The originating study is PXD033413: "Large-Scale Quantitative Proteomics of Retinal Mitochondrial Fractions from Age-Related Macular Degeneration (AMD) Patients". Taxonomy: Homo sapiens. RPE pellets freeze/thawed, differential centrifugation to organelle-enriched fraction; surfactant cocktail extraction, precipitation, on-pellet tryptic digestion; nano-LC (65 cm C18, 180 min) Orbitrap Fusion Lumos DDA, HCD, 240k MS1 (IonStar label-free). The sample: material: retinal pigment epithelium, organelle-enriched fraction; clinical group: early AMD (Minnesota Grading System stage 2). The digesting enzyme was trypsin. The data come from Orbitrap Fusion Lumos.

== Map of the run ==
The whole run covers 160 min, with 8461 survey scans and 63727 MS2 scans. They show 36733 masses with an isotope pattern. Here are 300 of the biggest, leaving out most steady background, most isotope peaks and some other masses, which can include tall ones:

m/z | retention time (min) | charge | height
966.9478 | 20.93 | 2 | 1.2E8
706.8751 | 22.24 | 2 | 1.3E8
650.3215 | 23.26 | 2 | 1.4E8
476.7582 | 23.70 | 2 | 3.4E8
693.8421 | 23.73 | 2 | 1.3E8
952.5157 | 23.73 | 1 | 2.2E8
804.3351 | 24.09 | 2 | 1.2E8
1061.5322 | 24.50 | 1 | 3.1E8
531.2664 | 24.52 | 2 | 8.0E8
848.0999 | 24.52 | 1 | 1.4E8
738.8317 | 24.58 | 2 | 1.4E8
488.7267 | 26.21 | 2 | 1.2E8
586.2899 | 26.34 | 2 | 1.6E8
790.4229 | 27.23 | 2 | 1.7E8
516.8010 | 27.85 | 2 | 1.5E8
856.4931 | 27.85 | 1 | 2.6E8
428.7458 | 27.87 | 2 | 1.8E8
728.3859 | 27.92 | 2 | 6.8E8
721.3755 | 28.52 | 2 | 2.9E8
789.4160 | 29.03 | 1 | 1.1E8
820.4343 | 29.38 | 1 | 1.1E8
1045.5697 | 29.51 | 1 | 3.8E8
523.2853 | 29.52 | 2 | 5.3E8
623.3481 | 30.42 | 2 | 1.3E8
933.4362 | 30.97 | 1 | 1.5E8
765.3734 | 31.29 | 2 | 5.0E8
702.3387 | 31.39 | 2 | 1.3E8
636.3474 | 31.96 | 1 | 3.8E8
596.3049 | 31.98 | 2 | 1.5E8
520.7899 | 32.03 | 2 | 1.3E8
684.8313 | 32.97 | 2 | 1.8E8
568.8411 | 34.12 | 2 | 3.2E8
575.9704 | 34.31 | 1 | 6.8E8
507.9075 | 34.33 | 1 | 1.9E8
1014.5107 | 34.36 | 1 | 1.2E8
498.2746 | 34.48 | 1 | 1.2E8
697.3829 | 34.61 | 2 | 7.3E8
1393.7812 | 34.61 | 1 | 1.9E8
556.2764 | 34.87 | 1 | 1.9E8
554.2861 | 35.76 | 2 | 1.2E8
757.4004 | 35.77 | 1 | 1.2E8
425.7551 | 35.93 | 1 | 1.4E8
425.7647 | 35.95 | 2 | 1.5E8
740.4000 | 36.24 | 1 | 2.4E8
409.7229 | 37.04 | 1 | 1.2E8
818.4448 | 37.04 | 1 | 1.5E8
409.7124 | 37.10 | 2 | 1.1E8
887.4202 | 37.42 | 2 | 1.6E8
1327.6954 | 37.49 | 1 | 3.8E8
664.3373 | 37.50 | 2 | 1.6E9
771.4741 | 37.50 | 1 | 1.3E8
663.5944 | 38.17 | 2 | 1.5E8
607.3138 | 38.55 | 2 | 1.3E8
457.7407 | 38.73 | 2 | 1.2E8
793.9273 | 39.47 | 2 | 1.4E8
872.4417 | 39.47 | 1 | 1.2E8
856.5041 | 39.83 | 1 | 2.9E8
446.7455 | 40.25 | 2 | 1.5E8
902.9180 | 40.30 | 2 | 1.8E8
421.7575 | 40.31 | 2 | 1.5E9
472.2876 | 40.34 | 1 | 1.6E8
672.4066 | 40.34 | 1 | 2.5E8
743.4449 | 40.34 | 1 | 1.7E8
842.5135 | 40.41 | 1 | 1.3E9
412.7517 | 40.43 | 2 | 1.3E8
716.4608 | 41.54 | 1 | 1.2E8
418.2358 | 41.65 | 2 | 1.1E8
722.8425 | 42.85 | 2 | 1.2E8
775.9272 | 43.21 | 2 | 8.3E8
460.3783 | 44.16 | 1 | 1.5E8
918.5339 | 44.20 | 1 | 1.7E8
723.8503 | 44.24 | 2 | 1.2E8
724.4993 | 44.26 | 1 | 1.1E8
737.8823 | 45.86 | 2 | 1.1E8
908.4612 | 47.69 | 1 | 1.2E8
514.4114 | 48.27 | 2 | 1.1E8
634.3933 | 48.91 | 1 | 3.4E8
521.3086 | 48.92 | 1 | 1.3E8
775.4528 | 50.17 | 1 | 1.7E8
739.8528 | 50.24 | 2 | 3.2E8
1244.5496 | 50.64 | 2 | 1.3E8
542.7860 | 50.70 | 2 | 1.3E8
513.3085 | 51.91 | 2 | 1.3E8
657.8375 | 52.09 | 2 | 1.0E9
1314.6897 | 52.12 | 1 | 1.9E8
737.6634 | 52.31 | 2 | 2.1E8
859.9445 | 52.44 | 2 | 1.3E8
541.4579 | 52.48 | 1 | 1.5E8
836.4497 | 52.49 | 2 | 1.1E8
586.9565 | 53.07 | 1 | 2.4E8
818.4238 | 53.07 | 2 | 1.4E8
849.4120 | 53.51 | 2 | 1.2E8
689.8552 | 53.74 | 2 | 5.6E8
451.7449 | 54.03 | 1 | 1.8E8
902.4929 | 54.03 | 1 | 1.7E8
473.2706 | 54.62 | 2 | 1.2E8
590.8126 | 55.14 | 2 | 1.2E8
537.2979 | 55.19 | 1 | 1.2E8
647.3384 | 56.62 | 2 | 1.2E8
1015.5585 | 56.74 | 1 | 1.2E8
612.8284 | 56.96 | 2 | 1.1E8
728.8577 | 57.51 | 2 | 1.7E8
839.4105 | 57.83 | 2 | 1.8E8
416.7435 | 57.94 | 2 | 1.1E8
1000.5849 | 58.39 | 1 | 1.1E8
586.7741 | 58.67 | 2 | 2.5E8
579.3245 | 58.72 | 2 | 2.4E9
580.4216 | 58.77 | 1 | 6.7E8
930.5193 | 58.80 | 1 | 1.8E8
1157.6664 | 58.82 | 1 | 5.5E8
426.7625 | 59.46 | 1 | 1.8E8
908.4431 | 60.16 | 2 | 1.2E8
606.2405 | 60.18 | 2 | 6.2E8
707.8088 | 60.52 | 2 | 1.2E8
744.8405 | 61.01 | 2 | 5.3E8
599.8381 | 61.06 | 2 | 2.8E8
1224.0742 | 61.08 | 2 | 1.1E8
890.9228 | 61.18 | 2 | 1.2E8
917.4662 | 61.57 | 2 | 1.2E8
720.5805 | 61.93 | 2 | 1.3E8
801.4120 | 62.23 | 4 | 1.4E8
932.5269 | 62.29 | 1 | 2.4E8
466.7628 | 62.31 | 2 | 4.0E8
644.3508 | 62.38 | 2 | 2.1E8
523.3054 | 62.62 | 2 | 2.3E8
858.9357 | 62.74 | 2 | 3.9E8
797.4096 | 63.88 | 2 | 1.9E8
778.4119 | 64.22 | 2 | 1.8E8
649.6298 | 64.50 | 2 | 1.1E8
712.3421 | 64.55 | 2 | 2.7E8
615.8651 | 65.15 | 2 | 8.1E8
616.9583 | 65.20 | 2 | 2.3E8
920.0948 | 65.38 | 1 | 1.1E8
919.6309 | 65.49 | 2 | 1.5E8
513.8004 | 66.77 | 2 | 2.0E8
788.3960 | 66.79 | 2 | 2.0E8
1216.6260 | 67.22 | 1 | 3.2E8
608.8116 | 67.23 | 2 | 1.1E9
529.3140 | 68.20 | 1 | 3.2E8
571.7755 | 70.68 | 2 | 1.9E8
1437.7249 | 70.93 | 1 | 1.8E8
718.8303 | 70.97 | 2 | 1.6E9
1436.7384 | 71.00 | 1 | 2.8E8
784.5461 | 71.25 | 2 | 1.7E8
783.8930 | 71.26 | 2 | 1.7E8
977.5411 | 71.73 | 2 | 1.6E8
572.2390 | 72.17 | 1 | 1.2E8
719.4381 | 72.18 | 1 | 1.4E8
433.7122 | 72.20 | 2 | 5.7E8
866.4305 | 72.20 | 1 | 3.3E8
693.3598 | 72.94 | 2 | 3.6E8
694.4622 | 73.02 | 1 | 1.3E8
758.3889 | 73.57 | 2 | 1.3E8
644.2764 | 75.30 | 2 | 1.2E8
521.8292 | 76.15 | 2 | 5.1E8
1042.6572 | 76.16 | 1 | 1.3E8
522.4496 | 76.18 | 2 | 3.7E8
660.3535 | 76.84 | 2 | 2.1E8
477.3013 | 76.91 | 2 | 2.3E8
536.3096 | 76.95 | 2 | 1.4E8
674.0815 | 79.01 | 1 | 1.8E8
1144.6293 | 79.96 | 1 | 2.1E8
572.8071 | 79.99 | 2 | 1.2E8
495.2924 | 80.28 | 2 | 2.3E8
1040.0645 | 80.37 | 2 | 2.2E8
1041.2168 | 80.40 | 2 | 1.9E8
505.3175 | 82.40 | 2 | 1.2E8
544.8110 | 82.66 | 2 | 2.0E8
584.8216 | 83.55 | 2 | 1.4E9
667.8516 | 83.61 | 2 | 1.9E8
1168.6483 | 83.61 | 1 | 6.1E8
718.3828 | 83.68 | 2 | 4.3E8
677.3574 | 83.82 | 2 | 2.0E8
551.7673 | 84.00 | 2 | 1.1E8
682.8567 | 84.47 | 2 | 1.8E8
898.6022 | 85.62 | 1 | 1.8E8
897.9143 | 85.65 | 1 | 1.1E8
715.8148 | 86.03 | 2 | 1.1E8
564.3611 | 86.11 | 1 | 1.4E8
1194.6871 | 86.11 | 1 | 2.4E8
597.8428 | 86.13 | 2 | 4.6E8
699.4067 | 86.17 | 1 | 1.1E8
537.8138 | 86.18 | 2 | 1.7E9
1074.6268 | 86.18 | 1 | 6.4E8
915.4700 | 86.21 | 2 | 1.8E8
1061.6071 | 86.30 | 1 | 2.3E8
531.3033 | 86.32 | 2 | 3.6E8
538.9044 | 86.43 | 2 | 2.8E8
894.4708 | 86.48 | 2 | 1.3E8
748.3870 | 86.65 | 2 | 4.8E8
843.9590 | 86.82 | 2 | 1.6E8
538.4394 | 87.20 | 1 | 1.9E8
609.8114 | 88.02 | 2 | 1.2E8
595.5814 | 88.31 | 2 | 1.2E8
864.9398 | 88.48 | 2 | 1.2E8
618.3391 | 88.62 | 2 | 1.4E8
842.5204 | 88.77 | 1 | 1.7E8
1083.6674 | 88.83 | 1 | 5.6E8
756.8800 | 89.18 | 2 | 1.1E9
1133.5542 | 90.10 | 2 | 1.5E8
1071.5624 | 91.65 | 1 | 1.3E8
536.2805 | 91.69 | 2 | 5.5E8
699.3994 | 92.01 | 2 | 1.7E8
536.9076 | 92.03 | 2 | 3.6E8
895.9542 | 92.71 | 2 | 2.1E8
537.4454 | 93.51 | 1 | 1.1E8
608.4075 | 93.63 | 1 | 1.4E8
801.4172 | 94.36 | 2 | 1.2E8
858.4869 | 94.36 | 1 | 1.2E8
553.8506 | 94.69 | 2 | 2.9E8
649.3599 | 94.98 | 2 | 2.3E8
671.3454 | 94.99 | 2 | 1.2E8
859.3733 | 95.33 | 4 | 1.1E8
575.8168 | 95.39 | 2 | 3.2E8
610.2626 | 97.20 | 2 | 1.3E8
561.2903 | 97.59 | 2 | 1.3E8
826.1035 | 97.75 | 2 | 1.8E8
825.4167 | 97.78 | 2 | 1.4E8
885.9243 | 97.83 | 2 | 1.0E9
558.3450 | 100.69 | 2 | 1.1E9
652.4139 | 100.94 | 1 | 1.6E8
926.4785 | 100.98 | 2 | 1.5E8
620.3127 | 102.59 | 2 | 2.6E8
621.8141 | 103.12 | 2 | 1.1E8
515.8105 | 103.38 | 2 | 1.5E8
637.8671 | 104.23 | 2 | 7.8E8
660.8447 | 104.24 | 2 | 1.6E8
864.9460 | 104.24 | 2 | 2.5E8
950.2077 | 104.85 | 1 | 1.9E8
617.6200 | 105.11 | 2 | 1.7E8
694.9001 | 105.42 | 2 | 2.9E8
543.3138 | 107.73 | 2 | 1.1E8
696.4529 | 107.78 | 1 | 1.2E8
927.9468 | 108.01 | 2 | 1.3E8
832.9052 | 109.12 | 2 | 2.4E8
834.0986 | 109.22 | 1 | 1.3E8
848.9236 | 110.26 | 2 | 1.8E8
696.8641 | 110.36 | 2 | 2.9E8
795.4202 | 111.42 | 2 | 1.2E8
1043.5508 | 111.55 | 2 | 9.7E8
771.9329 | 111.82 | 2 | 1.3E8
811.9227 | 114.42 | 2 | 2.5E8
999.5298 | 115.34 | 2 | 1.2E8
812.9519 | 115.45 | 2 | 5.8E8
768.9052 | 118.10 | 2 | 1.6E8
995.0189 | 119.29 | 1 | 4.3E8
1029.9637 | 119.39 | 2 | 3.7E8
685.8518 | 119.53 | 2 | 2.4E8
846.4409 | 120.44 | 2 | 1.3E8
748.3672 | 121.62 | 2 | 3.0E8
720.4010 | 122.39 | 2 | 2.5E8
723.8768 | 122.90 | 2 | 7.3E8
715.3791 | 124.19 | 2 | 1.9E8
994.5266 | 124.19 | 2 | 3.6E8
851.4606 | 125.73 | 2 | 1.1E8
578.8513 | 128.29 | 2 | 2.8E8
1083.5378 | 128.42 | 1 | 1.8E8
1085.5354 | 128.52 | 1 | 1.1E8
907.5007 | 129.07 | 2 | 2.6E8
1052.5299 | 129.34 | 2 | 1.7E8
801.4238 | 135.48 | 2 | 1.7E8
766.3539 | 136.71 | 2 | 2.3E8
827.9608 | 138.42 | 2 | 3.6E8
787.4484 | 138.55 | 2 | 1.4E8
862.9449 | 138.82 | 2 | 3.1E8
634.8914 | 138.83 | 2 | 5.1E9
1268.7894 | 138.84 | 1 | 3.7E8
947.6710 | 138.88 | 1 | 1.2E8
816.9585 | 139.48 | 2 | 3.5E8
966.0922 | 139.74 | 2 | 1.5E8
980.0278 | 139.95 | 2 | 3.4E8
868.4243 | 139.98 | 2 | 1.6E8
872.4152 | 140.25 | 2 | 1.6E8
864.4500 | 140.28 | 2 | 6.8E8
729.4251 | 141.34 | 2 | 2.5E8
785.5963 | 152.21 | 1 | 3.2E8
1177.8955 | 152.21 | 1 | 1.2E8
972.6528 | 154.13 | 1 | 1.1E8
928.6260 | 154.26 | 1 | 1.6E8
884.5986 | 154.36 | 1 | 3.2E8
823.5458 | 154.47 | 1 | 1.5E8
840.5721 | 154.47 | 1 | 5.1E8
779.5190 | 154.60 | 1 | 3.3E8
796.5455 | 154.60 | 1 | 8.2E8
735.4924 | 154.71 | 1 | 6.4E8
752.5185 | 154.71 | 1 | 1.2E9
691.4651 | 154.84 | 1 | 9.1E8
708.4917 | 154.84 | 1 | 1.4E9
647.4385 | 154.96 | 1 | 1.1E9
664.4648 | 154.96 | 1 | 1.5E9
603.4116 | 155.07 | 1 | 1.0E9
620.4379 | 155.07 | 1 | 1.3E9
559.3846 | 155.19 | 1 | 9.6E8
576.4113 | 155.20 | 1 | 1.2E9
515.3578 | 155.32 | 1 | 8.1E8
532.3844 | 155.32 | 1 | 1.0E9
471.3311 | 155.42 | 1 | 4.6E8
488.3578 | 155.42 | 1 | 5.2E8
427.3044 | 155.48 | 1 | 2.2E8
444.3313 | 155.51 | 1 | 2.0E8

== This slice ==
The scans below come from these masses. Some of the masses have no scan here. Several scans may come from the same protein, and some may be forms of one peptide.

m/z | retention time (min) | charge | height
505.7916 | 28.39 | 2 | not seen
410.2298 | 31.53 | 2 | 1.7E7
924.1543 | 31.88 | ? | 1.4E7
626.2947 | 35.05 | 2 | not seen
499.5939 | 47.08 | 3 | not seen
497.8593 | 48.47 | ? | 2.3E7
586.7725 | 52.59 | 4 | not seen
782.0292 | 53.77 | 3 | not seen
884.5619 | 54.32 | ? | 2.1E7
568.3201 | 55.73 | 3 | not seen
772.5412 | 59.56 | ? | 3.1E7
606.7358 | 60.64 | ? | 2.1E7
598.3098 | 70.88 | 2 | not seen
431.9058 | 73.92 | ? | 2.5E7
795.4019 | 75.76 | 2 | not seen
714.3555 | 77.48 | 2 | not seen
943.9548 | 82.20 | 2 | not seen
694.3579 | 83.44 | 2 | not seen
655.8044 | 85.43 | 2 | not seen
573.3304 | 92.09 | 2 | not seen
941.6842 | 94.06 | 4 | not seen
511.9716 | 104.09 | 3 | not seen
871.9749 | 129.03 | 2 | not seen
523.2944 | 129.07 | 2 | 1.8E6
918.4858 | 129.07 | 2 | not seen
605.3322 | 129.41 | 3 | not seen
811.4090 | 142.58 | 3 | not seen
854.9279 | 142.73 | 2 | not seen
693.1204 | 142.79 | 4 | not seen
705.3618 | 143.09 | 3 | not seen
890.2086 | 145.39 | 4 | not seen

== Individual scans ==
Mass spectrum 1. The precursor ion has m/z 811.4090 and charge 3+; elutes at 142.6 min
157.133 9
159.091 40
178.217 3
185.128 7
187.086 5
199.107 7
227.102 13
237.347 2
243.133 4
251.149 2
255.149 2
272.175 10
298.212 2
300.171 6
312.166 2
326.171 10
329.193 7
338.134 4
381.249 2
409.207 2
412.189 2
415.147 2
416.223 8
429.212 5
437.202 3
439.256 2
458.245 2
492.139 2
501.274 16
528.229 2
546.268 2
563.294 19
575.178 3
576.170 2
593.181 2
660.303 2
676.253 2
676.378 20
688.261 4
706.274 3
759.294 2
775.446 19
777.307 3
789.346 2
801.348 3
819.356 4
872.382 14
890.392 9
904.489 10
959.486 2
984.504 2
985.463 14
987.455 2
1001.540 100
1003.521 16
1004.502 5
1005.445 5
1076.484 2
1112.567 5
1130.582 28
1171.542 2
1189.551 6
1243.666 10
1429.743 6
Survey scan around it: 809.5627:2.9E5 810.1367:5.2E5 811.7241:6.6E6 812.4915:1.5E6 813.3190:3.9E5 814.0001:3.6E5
Sequence: AILC(+57.02)SDETIWLEPEVLFSGPR
Conf.: 99%
From: Retinoid isomerohydrolase (RPE65, Q16518)
Marked peaks: 272.18 y2, 329.19 y3, 416.22 y4, 563.29 y5, 676.38 y6, 775.45 y7, 904.49 y8, 1001.54 y9, 501.27 y9^2+, 1130.58 y10, 1243.67 y11, 1429.74 y12, 185.13 b2, 298.21 b3, 458.25 b4, 660.30 b6, 789.35 b7, 890.39 b8, 1189.55 b10, 312.17 y3-NH3, 546.27 y5-NH3, 1112.57 y10-H2O, 872.38 b8-H2O, 985.46 b9-H2O, 1171.54 b10-H2O, 157.13 a2, 199.11 internal EP-CO, 227.10 internal EP, 243.13 internal LE, 300.17 internal IW, 326.17 internal PEV, 429.21 internal WLE, 439.26 internal PEVL, 492.14 internal C(+57.02)SDE, 159.09 immonium W

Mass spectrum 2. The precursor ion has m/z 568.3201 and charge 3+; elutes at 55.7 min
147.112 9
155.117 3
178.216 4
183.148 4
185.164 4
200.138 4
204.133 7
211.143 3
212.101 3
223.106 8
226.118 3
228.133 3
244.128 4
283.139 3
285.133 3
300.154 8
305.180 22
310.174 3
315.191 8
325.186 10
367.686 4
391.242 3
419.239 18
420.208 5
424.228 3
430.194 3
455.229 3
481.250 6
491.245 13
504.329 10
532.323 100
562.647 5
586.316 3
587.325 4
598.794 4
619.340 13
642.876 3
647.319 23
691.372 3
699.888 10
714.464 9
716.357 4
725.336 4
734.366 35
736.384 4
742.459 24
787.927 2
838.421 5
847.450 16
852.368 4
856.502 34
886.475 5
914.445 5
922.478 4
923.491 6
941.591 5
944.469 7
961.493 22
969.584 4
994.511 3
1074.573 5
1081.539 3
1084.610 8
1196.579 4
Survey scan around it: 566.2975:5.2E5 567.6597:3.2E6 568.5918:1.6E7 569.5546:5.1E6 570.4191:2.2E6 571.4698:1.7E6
Sequence: RYVLPLNIDKADTGK
Conf.: 99%
From: Retinoid isomerohydrolase (RPE65, Q16518)
Marked peaks: 147.11 y1, 204.13 y2, 305.18 y3, 420.21 y4, 491.25 y5, 619.34 y6, 310.17 y6^2+, 734.37 y7, 367.69 y7^2+, 847.45 y8, 424.23 y8^2+, 961.49 y9, 481.25 y9^2+, 1074.57 y10, 586.32 y11^2+, 419.24 b3, 532.32 b4, 315.19 b5^2+, 742.46 b6, 856.50 b7, 969.58 b8, 1084.61 b9, 699.89 b12^2+, 716.36 y7-H2O, 944.47 y9-NH3, 691.37 b12-NH3^2+, 391.24 a3, 504.33 a4, 714.46 a6, 941.59 a8, 562.65 p-NH3^3+, 183.15 internal LP-CO, 200.14 internal KA, 211.14 internal LP, 228.13 internal LN, 244.13 internal DK, 325.19 internal PLN, 430.19 internal DKAD

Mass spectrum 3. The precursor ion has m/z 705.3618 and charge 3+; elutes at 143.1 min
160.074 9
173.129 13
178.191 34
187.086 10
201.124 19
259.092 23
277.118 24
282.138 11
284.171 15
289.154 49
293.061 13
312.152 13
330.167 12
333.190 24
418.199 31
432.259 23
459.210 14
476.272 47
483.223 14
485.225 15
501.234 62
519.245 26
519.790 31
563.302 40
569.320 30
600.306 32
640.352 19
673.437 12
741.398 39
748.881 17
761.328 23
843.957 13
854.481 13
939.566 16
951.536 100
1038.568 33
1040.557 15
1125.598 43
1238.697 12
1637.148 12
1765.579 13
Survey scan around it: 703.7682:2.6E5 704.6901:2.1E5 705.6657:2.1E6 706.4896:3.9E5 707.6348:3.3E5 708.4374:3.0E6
Sequence: (+27.99)-LFETVEELSSPLTAHVTGR
Conf.: 90%
From: Retinoid isomerohydrolase (RPE65, Q16518)
Marked peaks: 333.19 y3, 432.26 y4, 569.32 y5, 640.35 y6, 741.40 y7, 854.48 y8, 951.54 y9, 476.27 y9^2+, 1038.57 y10, 519.79 y10^2+, 1125.60 y11, 563.30 y11^2+, 1238.70 y12, 748.88 y14^2+, 289.15 b2, 418.20 b3, 519.25 b4, 501.23 b4-H2O, 600.31 b5-H2O, 173.13 internal TV-CO, 201.12 internal TV, 259.09 internal EE, 277.12 internal FE, 330.17 internal ETV, 459.21 internal ETVE

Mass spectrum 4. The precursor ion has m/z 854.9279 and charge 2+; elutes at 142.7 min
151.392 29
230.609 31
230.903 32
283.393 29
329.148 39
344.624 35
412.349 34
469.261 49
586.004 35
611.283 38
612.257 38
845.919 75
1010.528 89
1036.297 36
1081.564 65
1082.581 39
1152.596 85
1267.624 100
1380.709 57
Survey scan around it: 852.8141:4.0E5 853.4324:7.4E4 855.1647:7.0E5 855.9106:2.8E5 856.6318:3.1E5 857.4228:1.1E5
Sequence: QAEIDAAAELIDFFR
Conf.: 90%
From: Delta-1-pyrroline-5-carboxylate dehydrogenase, mitochondrial (ALDH4A1, P30038)
Marked peaks: 469.26 y3, 1010.53 y8, 1081.56 y9, 1152.60 y10, 1267.62 y11, 1380.71 y12, 329.15 b3, 845.92 p-H2O^2+

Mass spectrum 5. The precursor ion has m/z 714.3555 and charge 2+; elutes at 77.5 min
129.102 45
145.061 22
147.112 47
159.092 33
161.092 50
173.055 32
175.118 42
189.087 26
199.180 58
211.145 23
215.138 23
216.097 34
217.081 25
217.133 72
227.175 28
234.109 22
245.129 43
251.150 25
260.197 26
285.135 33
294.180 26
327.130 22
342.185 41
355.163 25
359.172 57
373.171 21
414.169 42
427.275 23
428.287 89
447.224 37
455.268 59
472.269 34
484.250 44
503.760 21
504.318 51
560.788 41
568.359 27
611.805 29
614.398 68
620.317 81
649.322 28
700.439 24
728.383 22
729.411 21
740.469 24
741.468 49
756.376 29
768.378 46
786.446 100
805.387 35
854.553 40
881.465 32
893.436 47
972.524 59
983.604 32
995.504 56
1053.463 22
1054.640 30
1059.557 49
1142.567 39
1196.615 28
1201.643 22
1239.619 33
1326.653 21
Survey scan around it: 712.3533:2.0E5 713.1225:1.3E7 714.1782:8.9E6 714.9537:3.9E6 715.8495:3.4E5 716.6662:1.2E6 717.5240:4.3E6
Sequence: TSPFNLFHHINT
Conf.: 99%
From: Retinoid isomerohydrolase (RPE65, Q16518)
Marked peaks: 234.11 y2, 484.25 y4, 768.38 y6, 881.47 y7, 995.50 y8, 1142.57 y9, 1239.62 y10, 620.32 y10^2+, 1326.65 y11, 189.09 b2, 216.10 y2-H2O, 217.08 y2-NH3, 611.81 y10-NH3^2+, 161.09 a2, 359.17 internal PFN, 756.38 internal PFNLFH

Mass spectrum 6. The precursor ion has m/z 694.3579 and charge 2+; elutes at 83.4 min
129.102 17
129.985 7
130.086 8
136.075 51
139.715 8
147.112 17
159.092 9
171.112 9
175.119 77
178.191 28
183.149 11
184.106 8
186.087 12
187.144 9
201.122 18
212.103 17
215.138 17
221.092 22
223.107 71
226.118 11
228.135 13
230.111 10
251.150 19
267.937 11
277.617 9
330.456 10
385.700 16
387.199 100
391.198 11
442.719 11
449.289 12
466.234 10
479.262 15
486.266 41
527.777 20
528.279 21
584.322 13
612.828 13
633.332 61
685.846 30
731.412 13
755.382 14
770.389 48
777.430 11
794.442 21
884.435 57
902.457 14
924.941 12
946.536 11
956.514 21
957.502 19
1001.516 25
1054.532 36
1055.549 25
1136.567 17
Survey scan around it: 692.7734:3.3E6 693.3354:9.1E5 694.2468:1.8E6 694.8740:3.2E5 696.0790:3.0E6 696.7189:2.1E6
Sequence: YGLGLNHFVPDR
Conf.: 99%
From: Retinoid isomerohydrolase (RPE65, Q16518)
Marked peaks: 175.12 y1, 387.20 y3, 486.27 y4, 633.33 y5, 770.39 y6, 385.70 y6^2+, 884.44 y7, 442.72 y7^2+, 1054.53 y9, 527.78 y9^2+, 584.32 y10^2+, 612.83 y11^2+, 221.09 b2, 391.20 b4, 755.38 b7, 902.46 b8, 1001.52 b9, 685.85 p-NH3^2+, 171.11 internal GL, 228.14 internal LN, 136.08 immonium Y, 528.28 y9^2+ isotope

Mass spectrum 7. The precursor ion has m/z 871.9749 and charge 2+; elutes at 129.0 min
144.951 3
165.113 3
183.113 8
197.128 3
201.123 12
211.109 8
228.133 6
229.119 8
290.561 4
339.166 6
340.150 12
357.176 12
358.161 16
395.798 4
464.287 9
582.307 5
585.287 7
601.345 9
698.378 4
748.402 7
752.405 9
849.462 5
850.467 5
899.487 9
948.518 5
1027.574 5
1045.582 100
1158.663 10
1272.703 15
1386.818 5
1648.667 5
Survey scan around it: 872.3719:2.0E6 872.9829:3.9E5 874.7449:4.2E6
Sequence: EVEINIPVTFHGLFK
Conf.: 99%
From: Retinoid isomerohydrolase (RPE65, Q16518)
Marked peaks: 464.29 y4, 601.35 y5, 748.40 y6, 849.46 y7, 948.52 y8, 1045.58 y9, 1158.66 y10, 1272.70 y11, 229.12 b2, 358.16 b3, 585.29 b5, 698.38 b6, 1027.57 y9-H2O, 211.11 b2-H2O, 340.15 b3-H2O, 201.12 a2, 197.13 internal PV, 228.13 internal IN, 339.17 internal EIN-H2O, 357.18 internal EIN, 582.31 internal PVTFH, 850.47 y7 isotope

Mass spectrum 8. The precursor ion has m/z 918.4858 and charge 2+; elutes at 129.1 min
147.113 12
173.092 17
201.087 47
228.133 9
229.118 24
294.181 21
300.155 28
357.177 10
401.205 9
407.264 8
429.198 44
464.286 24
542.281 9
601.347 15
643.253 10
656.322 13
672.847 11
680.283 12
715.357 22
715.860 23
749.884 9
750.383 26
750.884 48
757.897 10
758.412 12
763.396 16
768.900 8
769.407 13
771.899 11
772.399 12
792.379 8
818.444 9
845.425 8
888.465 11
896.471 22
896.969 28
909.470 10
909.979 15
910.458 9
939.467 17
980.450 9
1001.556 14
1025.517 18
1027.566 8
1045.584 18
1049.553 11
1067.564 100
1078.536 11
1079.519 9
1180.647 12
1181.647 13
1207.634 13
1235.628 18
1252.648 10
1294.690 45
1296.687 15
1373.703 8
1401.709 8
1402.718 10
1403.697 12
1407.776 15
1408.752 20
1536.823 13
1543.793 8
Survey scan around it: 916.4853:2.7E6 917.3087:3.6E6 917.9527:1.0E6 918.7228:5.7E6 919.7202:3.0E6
Sequence: unidentified

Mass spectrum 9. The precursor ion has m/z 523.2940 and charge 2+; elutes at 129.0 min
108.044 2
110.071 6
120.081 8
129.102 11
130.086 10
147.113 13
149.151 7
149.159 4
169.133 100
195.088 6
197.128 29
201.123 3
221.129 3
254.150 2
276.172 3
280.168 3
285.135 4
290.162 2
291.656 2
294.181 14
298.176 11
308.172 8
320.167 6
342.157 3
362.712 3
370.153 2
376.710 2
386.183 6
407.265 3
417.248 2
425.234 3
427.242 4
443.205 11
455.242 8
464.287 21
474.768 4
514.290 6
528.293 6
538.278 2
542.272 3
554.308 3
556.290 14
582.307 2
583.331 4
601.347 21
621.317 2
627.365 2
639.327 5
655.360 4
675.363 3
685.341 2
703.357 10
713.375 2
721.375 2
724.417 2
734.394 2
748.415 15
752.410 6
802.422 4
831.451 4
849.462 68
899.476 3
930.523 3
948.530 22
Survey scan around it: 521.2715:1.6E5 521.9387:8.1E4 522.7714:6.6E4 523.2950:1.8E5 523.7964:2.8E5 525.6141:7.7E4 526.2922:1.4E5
Against scan 7, the neutral mass is about 697.36 Da lighter. The peaks in common include scan 7's y4, y5, y6, y7 and y8.
Sequence: PVTFHGLFK
Conf.: 99%
From: Retinoid isomerohydrolase (RPE65, Q16518)
Marked peaks: 147.11 y1, 294.18 y2, 407.27 y3, 464.29 y4, 601.35 y5, 748.42 y6, 849.46 y7, 425.23 y7^2+, 948.53 y8, 474.77 y8^2+, 197.13 b2, 298.18 b3, 582.31 b5, 291.66 b5^2+, 639.33 b6, 320.17 b6^2+, 752.41 b7, 376.71 b7^2+, 899.48 b8, 129.10 y1-H2O, 130.09 y1-NH3, 276.17 y2-H2O, 831.45 y7-H2O, 930.52 y8-H2O, 280.17 b3-H2O, 621.32 b6-H2O, 734.39 b7-H2O, 169.13 a2, 554.31 a5, 724.42 a7, 514.29 p-H2O^2+, 195.09 internal HG, 201.12 internal VT, 285.14 internal FH, 308.17 internal HGL, 342.16 internal FHG, 386.18 internal TFH, 443.21 internal TFHG, 455.24 internal FHGL, 110.07 immonium H, 120.08 immonium F

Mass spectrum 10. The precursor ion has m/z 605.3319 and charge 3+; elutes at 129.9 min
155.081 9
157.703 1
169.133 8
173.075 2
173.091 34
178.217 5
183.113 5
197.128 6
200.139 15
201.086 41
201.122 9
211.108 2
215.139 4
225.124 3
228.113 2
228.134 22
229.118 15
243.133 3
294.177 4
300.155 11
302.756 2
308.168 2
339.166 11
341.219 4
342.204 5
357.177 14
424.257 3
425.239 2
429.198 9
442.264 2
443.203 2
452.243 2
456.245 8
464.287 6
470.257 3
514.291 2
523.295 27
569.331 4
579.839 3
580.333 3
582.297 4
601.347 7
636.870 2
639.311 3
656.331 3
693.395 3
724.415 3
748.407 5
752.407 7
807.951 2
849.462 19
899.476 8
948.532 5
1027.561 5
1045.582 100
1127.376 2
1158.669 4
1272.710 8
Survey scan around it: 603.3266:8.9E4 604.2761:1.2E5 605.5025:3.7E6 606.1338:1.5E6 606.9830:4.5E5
Compared with scan 7, the neutral mass is about 71.04 Da heavier. Shared peaks include scan 7's y4, y5, y6, y7, y8, y9, y10 and y11. Moved by the same mass: scan 7's b2 to 300.16 (b3 here), b3 to 429.20 (b4 here), b5 to 656.33 (b6 here).
Sequence: AEVEINIPVTFHGLFK
Conf.: 99%
From: Retinoid isomerohydrolase (RPE65, Q16518)
Marked peaks: 294.18 y2, 464.29 y4, 601.35 y5, 748.41 y6, 849.46 y7, 425.24 y7^2+, 948.53 y8, 1045.58 y9, 523.30 y9^2+, 1158.67 y10, 579.84 y10^2+, 1272.71 y11, 693.40 y12^2+, 201.09 b2, 300.16 b3, 429.20 b4, 656.33 b6, 1027.56 y9-H2O, 514.29 y9-H2O^2+, 752.41 b14-NH3^2+, 173.09 a2, 169.13 internal PV-CO, 183.11 internal VT-H2O, 197.13 internal PV, 200.14 internal IN-CO, 201.12 internal VT, 211.11 internal EV-H2O, 215.14 internal EI-CO, 225.12 internal EI-H2O, 228.13 internal IN, 229.12 internal EV, 243.13 internal EI, 339.17 internal EIN-H2O, 341.22 internal INI, 342.20 internal VEI, 357.18 internal EIN, 424.26 internal NIPV, 443.20 internal TFHG, 456.25 internal VEIN

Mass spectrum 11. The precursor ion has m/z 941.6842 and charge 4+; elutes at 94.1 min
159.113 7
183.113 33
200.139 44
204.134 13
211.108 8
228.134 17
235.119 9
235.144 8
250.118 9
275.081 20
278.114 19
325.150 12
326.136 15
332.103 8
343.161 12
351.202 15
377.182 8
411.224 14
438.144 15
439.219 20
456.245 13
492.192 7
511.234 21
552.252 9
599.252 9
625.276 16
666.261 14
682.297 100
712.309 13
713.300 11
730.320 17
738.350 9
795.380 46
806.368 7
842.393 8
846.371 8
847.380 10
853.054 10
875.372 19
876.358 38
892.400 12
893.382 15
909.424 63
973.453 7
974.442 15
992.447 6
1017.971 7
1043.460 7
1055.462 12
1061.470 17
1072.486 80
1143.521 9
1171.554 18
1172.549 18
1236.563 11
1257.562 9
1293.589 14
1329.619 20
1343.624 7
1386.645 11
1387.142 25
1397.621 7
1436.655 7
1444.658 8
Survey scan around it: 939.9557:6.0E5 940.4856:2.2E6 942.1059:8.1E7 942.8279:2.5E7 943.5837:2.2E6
Sequence: QVDLC(+57.02)NYVSVNGATAHPHIENDGTVYNIGNC(+57.02)FGK
Conf.: 99%
From: Retinoid isomerohydrolase (RPE65, Q16518)
Marked peaks: 204.13 y2, 351.20 y3, 511.23 y4, 625.28 y5, 682.30 y6, 795.38 y7, 909.42 y8, 1072.49 y9, 1171.55 y10, 1329.62 y12, 1444.66 y13, 1017.97 y18^2+, 1172.55 y21^2+, 1236.56 y23^2+, 1293.59 y24^2+, 1386.65 y26^2+, 228.13 b2, 343.16 b3, 456.25 b4, 730.32 b6, 893.38 b7, 992.45 b8, 892.40 y8-NH3, 1055.46 y9-NH3, 211.11 b2-NH3, 325.15 b3-H2O, 326.14 b3-NH3, 439.22 b4-NH3, 599.25 b5-NH3, 712.31 b6-H2O, 875.37 b7-H2O, 876.36 b7-NH3, 974.44 b8-H2O, 1061.47 b9-H2O, 973.45 b18-H2O^2+, 200.14 a2, 235.12 internal HP, 250.12 internal NY-CO, 275.08 internal C(+57.02)N, 278.11 internal NY, 332.10 internal GNC(+57.02), 377.18 internal NYV, 438.14 internal C(+57.02)NY, 1387.14 y26^2+ isotope

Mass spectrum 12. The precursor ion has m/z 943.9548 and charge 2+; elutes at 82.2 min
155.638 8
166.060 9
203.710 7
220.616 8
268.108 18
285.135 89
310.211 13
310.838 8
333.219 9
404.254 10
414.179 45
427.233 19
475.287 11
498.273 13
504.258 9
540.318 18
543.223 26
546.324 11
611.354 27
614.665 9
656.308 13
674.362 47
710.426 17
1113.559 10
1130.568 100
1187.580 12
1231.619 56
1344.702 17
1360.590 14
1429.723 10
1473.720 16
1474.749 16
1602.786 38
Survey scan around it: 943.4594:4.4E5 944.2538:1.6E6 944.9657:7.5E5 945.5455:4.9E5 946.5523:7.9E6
Sequence: FHEEITPMLDGITNNR
Conf.: 90%
From: Rod cGMP-specific 3',5'-cyclic phosphodiesterase subunit alpha (PDE6A, P16499)
Marked peaks: 504.26 y4, 674.36 y6, 1130.57 y10, 1231.62 y11, 1344.70 y12, 1602.79 y14, 285.14 b2, 414.18 b3, 543.22 b4, 656.31 b5

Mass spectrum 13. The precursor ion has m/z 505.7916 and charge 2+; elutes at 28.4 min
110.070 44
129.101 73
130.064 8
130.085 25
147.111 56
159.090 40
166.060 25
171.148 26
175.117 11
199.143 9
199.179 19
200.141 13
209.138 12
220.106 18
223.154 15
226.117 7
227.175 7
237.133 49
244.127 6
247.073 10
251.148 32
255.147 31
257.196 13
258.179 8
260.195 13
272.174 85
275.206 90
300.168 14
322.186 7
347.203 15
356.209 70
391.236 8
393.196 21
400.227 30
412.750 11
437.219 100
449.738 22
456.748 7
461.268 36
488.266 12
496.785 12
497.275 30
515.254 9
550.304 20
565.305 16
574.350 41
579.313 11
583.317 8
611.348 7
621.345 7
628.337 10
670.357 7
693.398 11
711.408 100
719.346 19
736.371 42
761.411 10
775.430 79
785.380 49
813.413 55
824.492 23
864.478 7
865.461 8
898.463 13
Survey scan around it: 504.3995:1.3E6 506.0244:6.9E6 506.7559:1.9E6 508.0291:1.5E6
Sequence: WLHIADKK
Conf.: 99%
From: Retinoid isomerohydrolase (RPE65, Q16518)
Marked peaks: 147.11 y1, 275.21 y2, 461.27 y4, 574.35 y5, 711.41 y6, 356.21 y6^2+, 824.49 y7, 412.75 y7^2+, 300.17 b2, 550.30 b4, 621.35 b5, 736.37 b6, 129.10 y1-H2O, 130.09 y1-NH3, 257.20 y2-H2O, 258.18 y2-NH3, 693.40 y6-H2O, 347.20 y6-H2O^2+, 272.17 a2, 496.79 p-H2O^2+, 497.28 p-NH3^2+, 223.15 internal LH-CO, 244.13 internal DK, 251.15 internal LH, 322.19 internal HIA, 110.07 immonium H, 159.09 immonium W

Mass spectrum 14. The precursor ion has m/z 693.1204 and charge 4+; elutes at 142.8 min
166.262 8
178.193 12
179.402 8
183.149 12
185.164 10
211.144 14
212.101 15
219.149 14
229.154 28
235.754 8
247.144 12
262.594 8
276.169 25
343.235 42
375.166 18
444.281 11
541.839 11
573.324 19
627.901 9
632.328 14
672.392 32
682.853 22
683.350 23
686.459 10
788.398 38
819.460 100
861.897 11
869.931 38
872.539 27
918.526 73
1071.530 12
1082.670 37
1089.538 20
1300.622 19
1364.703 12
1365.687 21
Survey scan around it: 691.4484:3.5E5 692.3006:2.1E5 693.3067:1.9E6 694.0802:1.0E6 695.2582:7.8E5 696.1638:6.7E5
Sequence: FKPSYVHSFGLTPNYIVFVETPVK
Conf.: 90%
From: Retinoid isomerohydrolase (RPE65, Q16518)
Marked peaks: 343.24 y3, 444.28 y4, 573.32 y5, 672.39 y6, 819.46 y7, 918.53 y8, 276.17 b2, 632.33 b11^2+, 1364.70 b12, 682.85 b12^2+, 788.40 b14^2+, 869.93 b15^2+, 229.15 y2-NH3, 212.10 internal PN, 219.15 internal VF-CO, 247.14 internal VF, 375.17 internal PNY, 683.35 b12^2+ isotope

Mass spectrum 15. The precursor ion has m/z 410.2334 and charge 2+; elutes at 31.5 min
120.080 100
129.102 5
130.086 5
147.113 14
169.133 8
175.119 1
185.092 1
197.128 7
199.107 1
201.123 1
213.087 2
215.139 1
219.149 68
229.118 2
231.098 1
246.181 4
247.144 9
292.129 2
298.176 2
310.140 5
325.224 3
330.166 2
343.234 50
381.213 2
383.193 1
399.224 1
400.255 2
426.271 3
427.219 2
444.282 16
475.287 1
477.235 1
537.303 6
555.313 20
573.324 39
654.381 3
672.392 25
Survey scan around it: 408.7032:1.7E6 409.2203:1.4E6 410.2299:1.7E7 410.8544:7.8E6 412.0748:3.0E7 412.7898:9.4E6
Compared with scan 14, this peptide measures about 1950.00 Da lighter. Recurring here: that scan's y3, y4, y5 and y6.
Sequence: FVETPVK
Conf.: 99%
From: Retinoid isomerohydrolase (RPE65, Q16518)
Marked peaks: 147.11 y1, 246.18 y2, 343.23 y3, 444.28 y4, 573.32 y5, 672.39 y6, 247.14 b2, 477.24 b4, 129.10 y1-H2O, 130.09 y1-NH3, 325.22 y3-H2O, 426.27 y4-H2O, 555.31 y5-H2O, 654.38 y6-H2O, 219.15 a2, 169.13 internal PV-CO, 197.13 internal PV, 199.11 internal TP, 201.12 internal VE-CO, 213.09 internal ET-H2O, 229.12 internal VE, 231.10 internal ET, 298.18 internal TPV, 330.17 internal VET, 427.22 internal VETP, 120.08 immonium F

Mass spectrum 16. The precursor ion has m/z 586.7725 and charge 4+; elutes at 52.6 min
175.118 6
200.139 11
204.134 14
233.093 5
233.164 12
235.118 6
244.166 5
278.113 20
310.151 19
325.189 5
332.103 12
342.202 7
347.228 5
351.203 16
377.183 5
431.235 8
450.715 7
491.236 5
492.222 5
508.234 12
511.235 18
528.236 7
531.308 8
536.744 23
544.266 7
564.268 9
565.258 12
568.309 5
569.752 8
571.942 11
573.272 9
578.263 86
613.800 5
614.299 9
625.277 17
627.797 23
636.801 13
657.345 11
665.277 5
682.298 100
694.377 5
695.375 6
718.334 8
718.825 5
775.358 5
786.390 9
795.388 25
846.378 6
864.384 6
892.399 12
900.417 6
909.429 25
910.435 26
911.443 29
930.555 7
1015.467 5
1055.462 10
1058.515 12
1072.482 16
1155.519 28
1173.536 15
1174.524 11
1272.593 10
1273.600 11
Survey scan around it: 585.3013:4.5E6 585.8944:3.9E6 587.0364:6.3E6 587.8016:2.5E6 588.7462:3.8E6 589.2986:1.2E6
Compared with scan 11, this peptide measures about 1419.65 Da lighter. Recurring here: that scan's y2, y3, y4, y5, y6, y7 and y8.
Sequence: TAHPHIENDGTVYNIGNC(+57.02)FGK
Conf.: 99%
From: Retinoid isomerohydrolase (RPE65, Q16518)
Marked peaks: 204.13 y2, 351.20 y3, 511.24 y4, 625.28 y5, 682.30 y6, 795.39 y7, 909.43 y8, 310.15 b3, 544.27 b5, 657.35 b6, 786.39 b7, 900.42 b8, 450.72 b8^2+, 1015.47 b9, 508.23 b9^2+, 1072.48 b10, 536.74 b10^2+, 1173.54 b11, 1272.59 b12, 636.80 b12^2+, 718.33 b13^2+, 775.36 b14^2+, 665.28 y6-NH3, 892.40 y8-NH3, 1055.46 b10-NH3, 528.24 b10-NH3^2+, 1155.52 b11-H2O, 578.26 b11-H2O^2+, 627.80 b12-H2O^2+, 235.12 internal HP, 278.11 internal YN, 332.10 internal GNC(+57.02), 377.18 internal VYN, 910.44 y8 isotope, 911.44 y8 2nd isotope, 1273.60 b12 isotope

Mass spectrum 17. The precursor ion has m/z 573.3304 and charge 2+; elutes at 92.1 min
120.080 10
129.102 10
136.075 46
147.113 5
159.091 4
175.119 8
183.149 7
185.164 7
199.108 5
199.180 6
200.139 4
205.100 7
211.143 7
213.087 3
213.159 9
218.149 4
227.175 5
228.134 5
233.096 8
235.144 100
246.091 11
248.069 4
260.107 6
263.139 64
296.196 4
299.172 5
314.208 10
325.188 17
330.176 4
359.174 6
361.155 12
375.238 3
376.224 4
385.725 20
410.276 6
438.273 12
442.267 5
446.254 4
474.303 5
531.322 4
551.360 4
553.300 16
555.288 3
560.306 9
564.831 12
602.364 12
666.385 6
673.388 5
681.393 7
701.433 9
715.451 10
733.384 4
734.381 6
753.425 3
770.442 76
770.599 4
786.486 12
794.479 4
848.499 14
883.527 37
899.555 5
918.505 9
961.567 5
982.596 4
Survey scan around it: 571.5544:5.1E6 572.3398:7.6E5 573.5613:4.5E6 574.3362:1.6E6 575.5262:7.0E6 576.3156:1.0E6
Sequence: YVLPLNIDKA
Conf.: 99%
From: Retinoid isomerohydrolase (RPE65, Q16518)
Marked peaks: 218.15 y2, 560.31 y5, 673.39 y6, 770.44 y7, 385.73 y7^2+, 883.53 y8, 442.27 y8^2+, 982.60 y9, 263.14 b2, 376.22 b3, 200.14 y2-H2O, 235.14 a2, 183.15 internal LP-CO, 185.16 internal VL-CO, 211.14 internal LP, 213.16 internal VL, 228.13 internal LN, 325.19 internal PLN, 438.27 internal LPLN, 553.30 internal PLNID, 681.39 internal PLNIDK, 136.08 immonium Y

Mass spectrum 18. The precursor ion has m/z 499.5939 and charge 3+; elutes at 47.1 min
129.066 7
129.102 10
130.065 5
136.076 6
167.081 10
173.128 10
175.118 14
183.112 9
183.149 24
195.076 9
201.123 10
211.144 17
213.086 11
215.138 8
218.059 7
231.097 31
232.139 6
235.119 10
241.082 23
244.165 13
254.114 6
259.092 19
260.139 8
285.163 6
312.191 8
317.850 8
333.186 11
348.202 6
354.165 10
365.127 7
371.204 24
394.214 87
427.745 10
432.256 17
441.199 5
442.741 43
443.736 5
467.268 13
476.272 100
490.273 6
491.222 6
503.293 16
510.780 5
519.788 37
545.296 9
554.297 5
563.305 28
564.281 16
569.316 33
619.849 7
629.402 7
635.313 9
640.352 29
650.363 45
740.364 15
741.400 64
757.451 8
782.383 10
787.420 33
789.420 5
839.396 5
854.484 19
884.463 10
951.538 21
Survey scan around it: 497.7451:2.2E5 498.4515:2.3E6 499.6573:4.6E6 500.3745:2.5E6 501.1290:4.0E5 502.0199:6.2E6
Against scan 3, this peptide measures about 617.30 Da lighter. Shared peaks include that scan's y5, y6, y7, y8, y9, y9^2+, y10^2+ and y11^2+.
Sequence: EELSSPLTAHVTGR
Conf.: 99%
From: Retinoid isomerohydrolase (RPE65, Q16518)
Marked peaks: 175.12 y1, 232.14 y2, 333.19 y3, 432.26 y4, 569.32 y5, 285.16 y5^2+, 640.35 y6, 741.40 y7, 371.20 y7^2+, 854.48 y8, 427.75 y8^2+, 951.54 y9, 476.27 y9^2+, 519.79 y10^2+, 563.31 y11^2+, 619.85 y12^2+, 259.09 b2, 467.27 y9-H2O^2+, 510.78 y10-H2O^2+, 554.30 y11-H2O^2+, 241.08 b2-H2O, 354.17 b3-H2O, 441.20 b4-H2O, 231.10 a2, 173.13 internal LS-CO, 183.11 internal LS-H2O, 183.15 internal PL-CO, 201.12 internal LS, 211.14 internal PL, 215.14 internal LT, 312.19 internal PLT

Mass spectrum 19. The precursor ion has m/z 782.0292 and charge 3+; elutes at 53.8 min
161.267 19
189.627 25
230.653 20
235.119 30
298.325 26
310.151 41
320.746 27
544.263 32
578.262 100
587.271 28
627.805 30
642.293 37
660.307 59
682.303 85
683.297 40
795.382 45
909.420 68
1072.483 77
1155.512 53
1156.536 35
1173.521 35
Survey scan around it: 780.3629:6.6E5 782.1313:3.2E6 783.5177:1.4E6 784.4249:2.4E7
The same neutral mass as scan 16, in a different charge state. Recurring here: that scan's b3, b5, b10, b11, y6, y7 and y8.
Sequence: TAHPHIENDGTVYNIGNC(+57.02)FGK
Conf.: 90%
From: Retinoid isomerohydrolase (RPE65, Q16518)
Marked peaks: 682.30 y6, 795.38 y7, 909.42 y8, 310.15 b3, 544.26 b5, 1072.48 b10, 1173.52 b11, 587.27 b11^2+, 1155.51 b11-H2O, 578.26 b11-H2O^2+, 627.81 b12-H2O^2+, 235.12 internal HP

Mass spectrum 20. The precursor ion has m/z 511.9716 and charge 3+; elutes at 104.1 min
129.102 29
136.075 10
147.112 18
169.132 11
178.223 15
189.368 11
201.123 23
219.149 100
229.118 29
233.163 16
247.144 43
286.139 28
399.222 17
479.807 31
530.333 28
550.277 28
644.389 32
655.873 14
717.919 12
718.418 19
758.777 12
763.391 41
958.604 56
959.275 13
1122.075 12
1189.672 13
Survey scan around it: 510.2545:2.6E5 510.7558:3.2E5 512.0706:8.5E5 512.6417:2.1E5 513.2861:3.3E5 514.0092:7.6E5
Sequence: VFVETPVKINLFK
Conf.: 90%
From: Retinoid isomerohydrolase (RPE65, Q16518)
Marked peaks: 147.11 y1, 958.60 y8, 479.81 y8^2+, 530.33 y9^2+, 644.39 y11^2+, 717.92 y12^2+, 247.14 b2, 129.10 y1-H2O, 219.15 a2, 201.12 internal VE-CO, 229.12 internal VE, 718.42 y12^2+ isotope

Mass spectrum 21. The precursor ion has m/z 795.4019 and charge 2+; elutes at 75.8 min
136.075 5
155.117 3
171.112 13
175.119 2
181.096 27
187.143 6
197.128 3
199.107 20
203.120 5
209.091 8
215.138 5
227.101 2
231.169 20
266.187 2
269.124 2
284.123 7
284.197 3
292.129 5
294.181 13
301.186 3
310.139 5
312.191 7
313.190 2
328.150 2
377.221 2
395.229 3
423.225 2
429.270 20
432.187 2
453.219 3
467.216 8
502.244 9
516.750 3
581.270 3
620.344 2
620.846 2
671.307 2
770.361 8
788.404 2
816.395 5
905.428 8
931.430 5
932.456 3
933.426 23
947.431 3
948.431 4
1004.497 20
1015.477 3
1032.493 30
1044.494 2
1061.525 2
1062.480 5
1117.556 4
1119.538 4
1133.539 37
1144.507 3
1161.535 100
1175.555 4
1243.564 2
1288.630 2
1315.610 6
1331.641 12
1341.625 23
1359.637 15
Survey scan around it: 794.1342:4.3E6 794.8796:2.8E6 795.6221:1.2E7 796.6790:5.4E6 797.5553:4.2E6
Sequence: VMDRPGNYVEPTIV
Conf.: 90%
From: Alpha-aminoadipic semialdehyde dehydrogenase (ALDH7A1, P49419)
Marked peaks: 231.17 y2, 429.27 y4, 502.24 b4, 770.36 b7, 933.43 b8, 467.22 b8^2+, 1032.49 b9, 516.75 b9^2+, 1161.54 b10, 581.27 b10^2+, 1359.64 b12, 1144.51 b10-NH3, 1341.63 b12-H2O, 203.12 a2, 905.43 a8, 1004.50 a9, 1133.54 a10, 1331.64 a12, 171.11 internal PT-CO, 181.10 internal PT-H2O, 187.14 internal TI-CO, 197.13 internal TI-H2O, 199.11 internal PT, 209.09 internal EP-H2O, 215.14 internal TI, 227.10 internal EP, 269.12 internal PGN, 294.18 internal PTI-H2O, 310.14 internal EPT-H2O, 312.19 internal PTI, 328.15 internal EPT, 432.19 internal PGNY, 136.08 immonium Y

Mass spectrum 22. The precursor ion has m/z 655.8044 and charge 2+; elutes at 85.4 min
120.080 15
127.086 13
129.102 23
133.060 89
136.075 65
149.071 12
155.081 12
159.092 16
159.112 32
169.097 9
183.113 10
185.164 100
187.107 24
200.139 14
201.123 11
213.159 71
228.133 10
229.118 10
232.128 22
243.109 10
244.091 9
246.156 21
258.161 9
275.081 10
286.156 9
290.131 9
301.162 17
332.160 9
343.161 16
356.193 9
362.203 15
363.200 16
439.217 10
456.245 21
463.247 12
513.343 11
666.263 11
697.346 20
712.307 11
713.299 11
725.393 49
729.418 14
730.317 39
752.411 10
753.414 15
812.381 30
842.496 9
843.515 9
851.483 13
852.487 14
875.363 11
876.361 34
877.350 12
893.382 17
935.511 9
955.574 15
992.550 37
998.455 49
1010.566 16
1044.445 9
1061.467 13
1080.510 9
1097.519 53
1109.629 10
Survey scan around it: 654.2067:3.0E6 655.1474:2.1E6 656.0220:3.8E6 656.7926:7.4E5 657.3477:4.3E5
Against scan 11, the neutral mass is about 2453.11 Da lighter. The peaks in common include scan 11's b2, b3, b4, b6 and b7.
Sequence: QVDLC(+57.02)NYVSVN
Conf.: 99%
From: Retinoid isomerohydrolase (RPE65, Q16518)
Marked peaks: 133.06 y1, 232.13 y2, 228.13 b2, 343.16 b3, 456.25 b4, 730.32 b6, 893.38 b7, 439.22 b4-NH3, 712.31 b6-H2O, 713.30 b6-NH3, 875.36 b7-H2O, 876.36 b7-NH3, 1061.47 b9-H2O, 200.14 a2, 136.08 immonium Y

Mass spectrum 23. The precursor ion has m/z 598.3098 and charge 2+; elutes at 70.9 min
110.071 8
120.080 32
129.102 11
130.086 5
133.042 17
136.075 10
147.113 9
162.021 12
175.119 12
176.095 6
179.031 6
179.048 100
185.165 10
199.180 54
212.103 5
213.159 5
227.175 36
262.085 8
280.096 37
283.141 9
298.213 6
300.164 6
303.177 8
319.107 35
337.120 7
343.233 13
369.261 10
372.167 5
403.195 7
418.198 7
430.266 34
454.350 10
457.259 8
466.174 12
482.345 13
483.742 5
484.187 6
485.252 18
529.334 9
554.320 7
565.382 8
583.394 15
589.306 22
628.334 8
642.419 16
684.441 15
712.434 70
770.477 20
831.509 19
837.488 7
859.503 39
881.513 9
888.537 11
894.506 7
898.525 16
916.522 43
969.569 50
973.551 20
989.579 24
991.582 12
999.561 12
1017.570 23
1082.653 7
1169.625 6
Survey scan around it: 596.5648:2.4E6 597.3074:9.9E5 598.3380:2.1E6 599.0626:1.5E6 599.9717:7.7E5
Sequence: RIVITEFGTC(+57.02)
Conf.: 99%
From: Retinoid isomerohydrolase (RPE65, Q16518)
Marked peaks: 179.05 y1, 280.10 y2, 337.12 y3, 484.19 y4, 369.26 b3, 482.35 b4, 583.39 b5, 712.43 b6, 859.50 b7, 916.52 b8, 1017.57 b9, 262.09 y2-H2O, 319.11 y3-H2O, 466.17 y4-H2O, 565.38 b5-H2O, 898.53 b8-H2O, 999.56 b9-H2O, 454.35 a4, 684.44 a6, 831.51 a7, 989.58 a9, 589.31 p-H2O^2+, 185.17 internal IV-CO, 213.16 internal IV, 120.08 immonium F, 133.04 immonium C(cam)

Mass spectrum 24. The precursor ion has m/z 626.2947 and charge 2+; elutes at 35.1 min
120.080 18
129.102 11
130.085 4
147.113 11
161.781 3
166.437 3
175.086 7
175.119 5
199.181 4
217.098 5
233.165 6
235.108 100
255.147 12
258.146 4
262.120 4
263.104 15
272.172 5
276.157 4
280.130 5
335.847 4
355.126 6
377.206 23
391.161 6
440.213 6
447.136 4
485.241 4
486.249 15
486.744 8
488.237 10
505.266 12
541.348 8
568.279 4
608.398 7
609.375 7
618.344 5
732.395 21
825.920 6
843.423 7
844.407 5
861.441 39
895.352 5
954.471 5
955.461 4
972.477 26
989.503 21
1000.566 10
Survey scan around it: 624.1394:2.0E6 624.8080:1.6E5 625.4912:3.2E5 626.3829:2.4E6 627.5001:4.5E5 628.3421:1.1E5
Sequence: DFQENLQTEK
Conf.: 99%
From: Rod cGMP-specific 3',5'-cyclic phosphodiesterase subunit alpha (PDE6A, P16499)
Marked peaks: 147.11 y1, 276.16 y2, 377.21 y3, 505.27 y4, 618.34 y5, 732.40 y6, 861.44 y7, 989.50 y8, 263.10 b2, 391.16 b3, 129.10 y1-H2O, 130.09 y1-NH3, 258.15 y2-H2O, 488.24 y4-NH3, 843.42 y7-H2O, 844.41 y7-NH3, 972.48 y8-NH3, 486.25 y8-H2O^2+, 486.74 y8-NH3^2+, 235.11 a2, 485.24 internal QENL, 120.08 immonium F

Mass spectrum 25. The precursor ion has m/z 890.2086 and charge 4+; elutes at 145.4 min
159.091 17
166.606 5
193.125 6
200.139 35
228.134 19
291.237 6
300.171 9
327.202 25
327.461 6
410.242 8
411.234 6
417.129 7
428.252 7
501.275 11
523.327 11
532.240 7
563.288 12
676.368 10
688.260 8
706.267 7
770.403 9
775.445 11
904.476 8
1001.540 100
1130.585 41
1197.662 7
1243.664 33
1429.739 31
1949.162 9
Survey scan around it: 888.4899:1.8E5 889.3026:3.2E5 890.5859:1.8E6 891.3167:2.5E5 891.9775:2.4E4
Relative to scan 1, the neutral mass is about 1125.60 Da heavier. Shared peaks include scan 1's y6, y7, y8, y9, y9^2+, y10, y11 and y12.
Sequence: NLVTLPNTTATAILC(+57.02)SDETIWLEPEVLFSGPR
Conf.: 90%
From: Retinoid isomerohydrolase (RPE65, Q16518)
Marked peaks: 563.29 y5, 676.37 y6, 775.45 y7, 904.48 y8, 1001.54 y9, 501.28 y9^2+, 1130.59 y10, 1243.66 y11, 1429.74 y12, 228.13 b2, 327.20 b3, 428.25 b4, 1197.66 b12, 410.24 b4-H2O, 523.33 b5-H2O, 200.14 a2, 300.17 internal IW, 159.09 immonium W

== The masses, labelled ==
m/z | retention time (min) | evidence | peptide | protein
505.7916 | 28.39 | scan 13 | WLHIADKK | RPE65
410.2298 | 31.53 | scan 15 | FVETPVK | RPE65
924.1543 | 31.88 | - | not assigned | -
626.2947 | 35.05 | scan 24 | DFQENLQTEK | PDE6A
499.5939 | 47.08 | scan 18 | EELSSPLTAHVTGR | RPE65
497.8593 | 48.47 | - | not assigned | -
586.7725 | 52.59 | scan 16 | TAHPHIENDGTVYNIGNC(+57.02)FGK | RPE65
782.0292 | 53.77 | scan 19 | TAHPHIENDGTVYNIGNC(+57.02)FGK | RPE65
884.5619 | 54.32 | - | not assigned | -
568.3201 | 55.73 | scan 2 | RYVLPLNIDKADTGK | RPE65
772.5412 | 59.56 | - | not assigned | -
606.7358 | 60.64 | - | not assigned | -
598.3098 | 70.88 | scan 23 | RIVITEFGTC(+57.02) | RPE65
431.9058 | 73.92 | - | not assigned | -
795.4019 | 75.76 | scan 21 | VMDRPGNYVEPTIV | ALDH7A1
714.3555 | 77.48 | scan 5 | TSPFNLFHHINT | RPE65
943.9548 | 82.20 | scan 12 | FHEEITPMLDGITNNR | PDE6A
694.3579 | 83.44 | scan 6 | YGLGLNHFVPDR | RPE65
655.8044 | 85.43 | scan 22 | QVDLC(+57.02)NYVSVN | RPE65
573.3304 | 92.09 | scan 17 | YVLPLNIDKA | RPE65
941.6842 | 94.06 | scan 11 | QVDLC(+57.02)NYVSVNGATAHPHIENDGTVYNIGNC(+57.02)FGK | RPE65
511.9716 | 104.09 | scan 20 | VFVETPVKINLFK | RPE65
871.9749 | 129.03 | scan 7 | EVEINIPVTFHGLFK | RPE65
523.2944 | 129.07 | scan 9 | PVTFHGLFK | RPE65
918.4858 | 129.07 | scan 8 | not assigned | -
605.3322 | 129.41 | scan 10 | AEVEINIPVTFHGLFK | RPE65
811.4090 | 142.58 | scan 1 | AILC(+57.02)SDETIWLEPEVLFSGPR | RPE65
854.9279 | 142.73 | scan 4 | QAEIDAAAELIDFFR | ALDH4A1
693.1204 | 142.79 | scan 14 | FKPSYVHSFGLTPNYIVFVETPVK | RPE65
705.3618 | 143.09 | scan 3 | (+27.99)-LFETVEELSSPLTAHVTGR | RPE65
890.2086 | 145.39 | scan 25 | NLVTLPNTTATAILC(+57.02)SDETIWLEPEVLFSGPR | RPE65

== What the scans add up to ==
- Scans 1, 2, 3, 5, 6, 7, 9, 10, 11, 13, 14, 15, 16, 17, 18, 19, 20, 22, 23 and 25: 19 peptides of Retinoid isomerohydrolase (RPE65, Q16518). These scans cover residues 15-33, 97-106, 165-198, 235-263, 288-295, 306-317, 367-413, 435-446 and 516-531 of its 533 residues.
- Scans 12 and 24: 2 peptides of Rod cGMP-specific 3',5'-cyclic phosphodiesterase subunit alpha (PDE6A, P16499). These scans cover residues 67-76 and 791-806 of its 860 residues.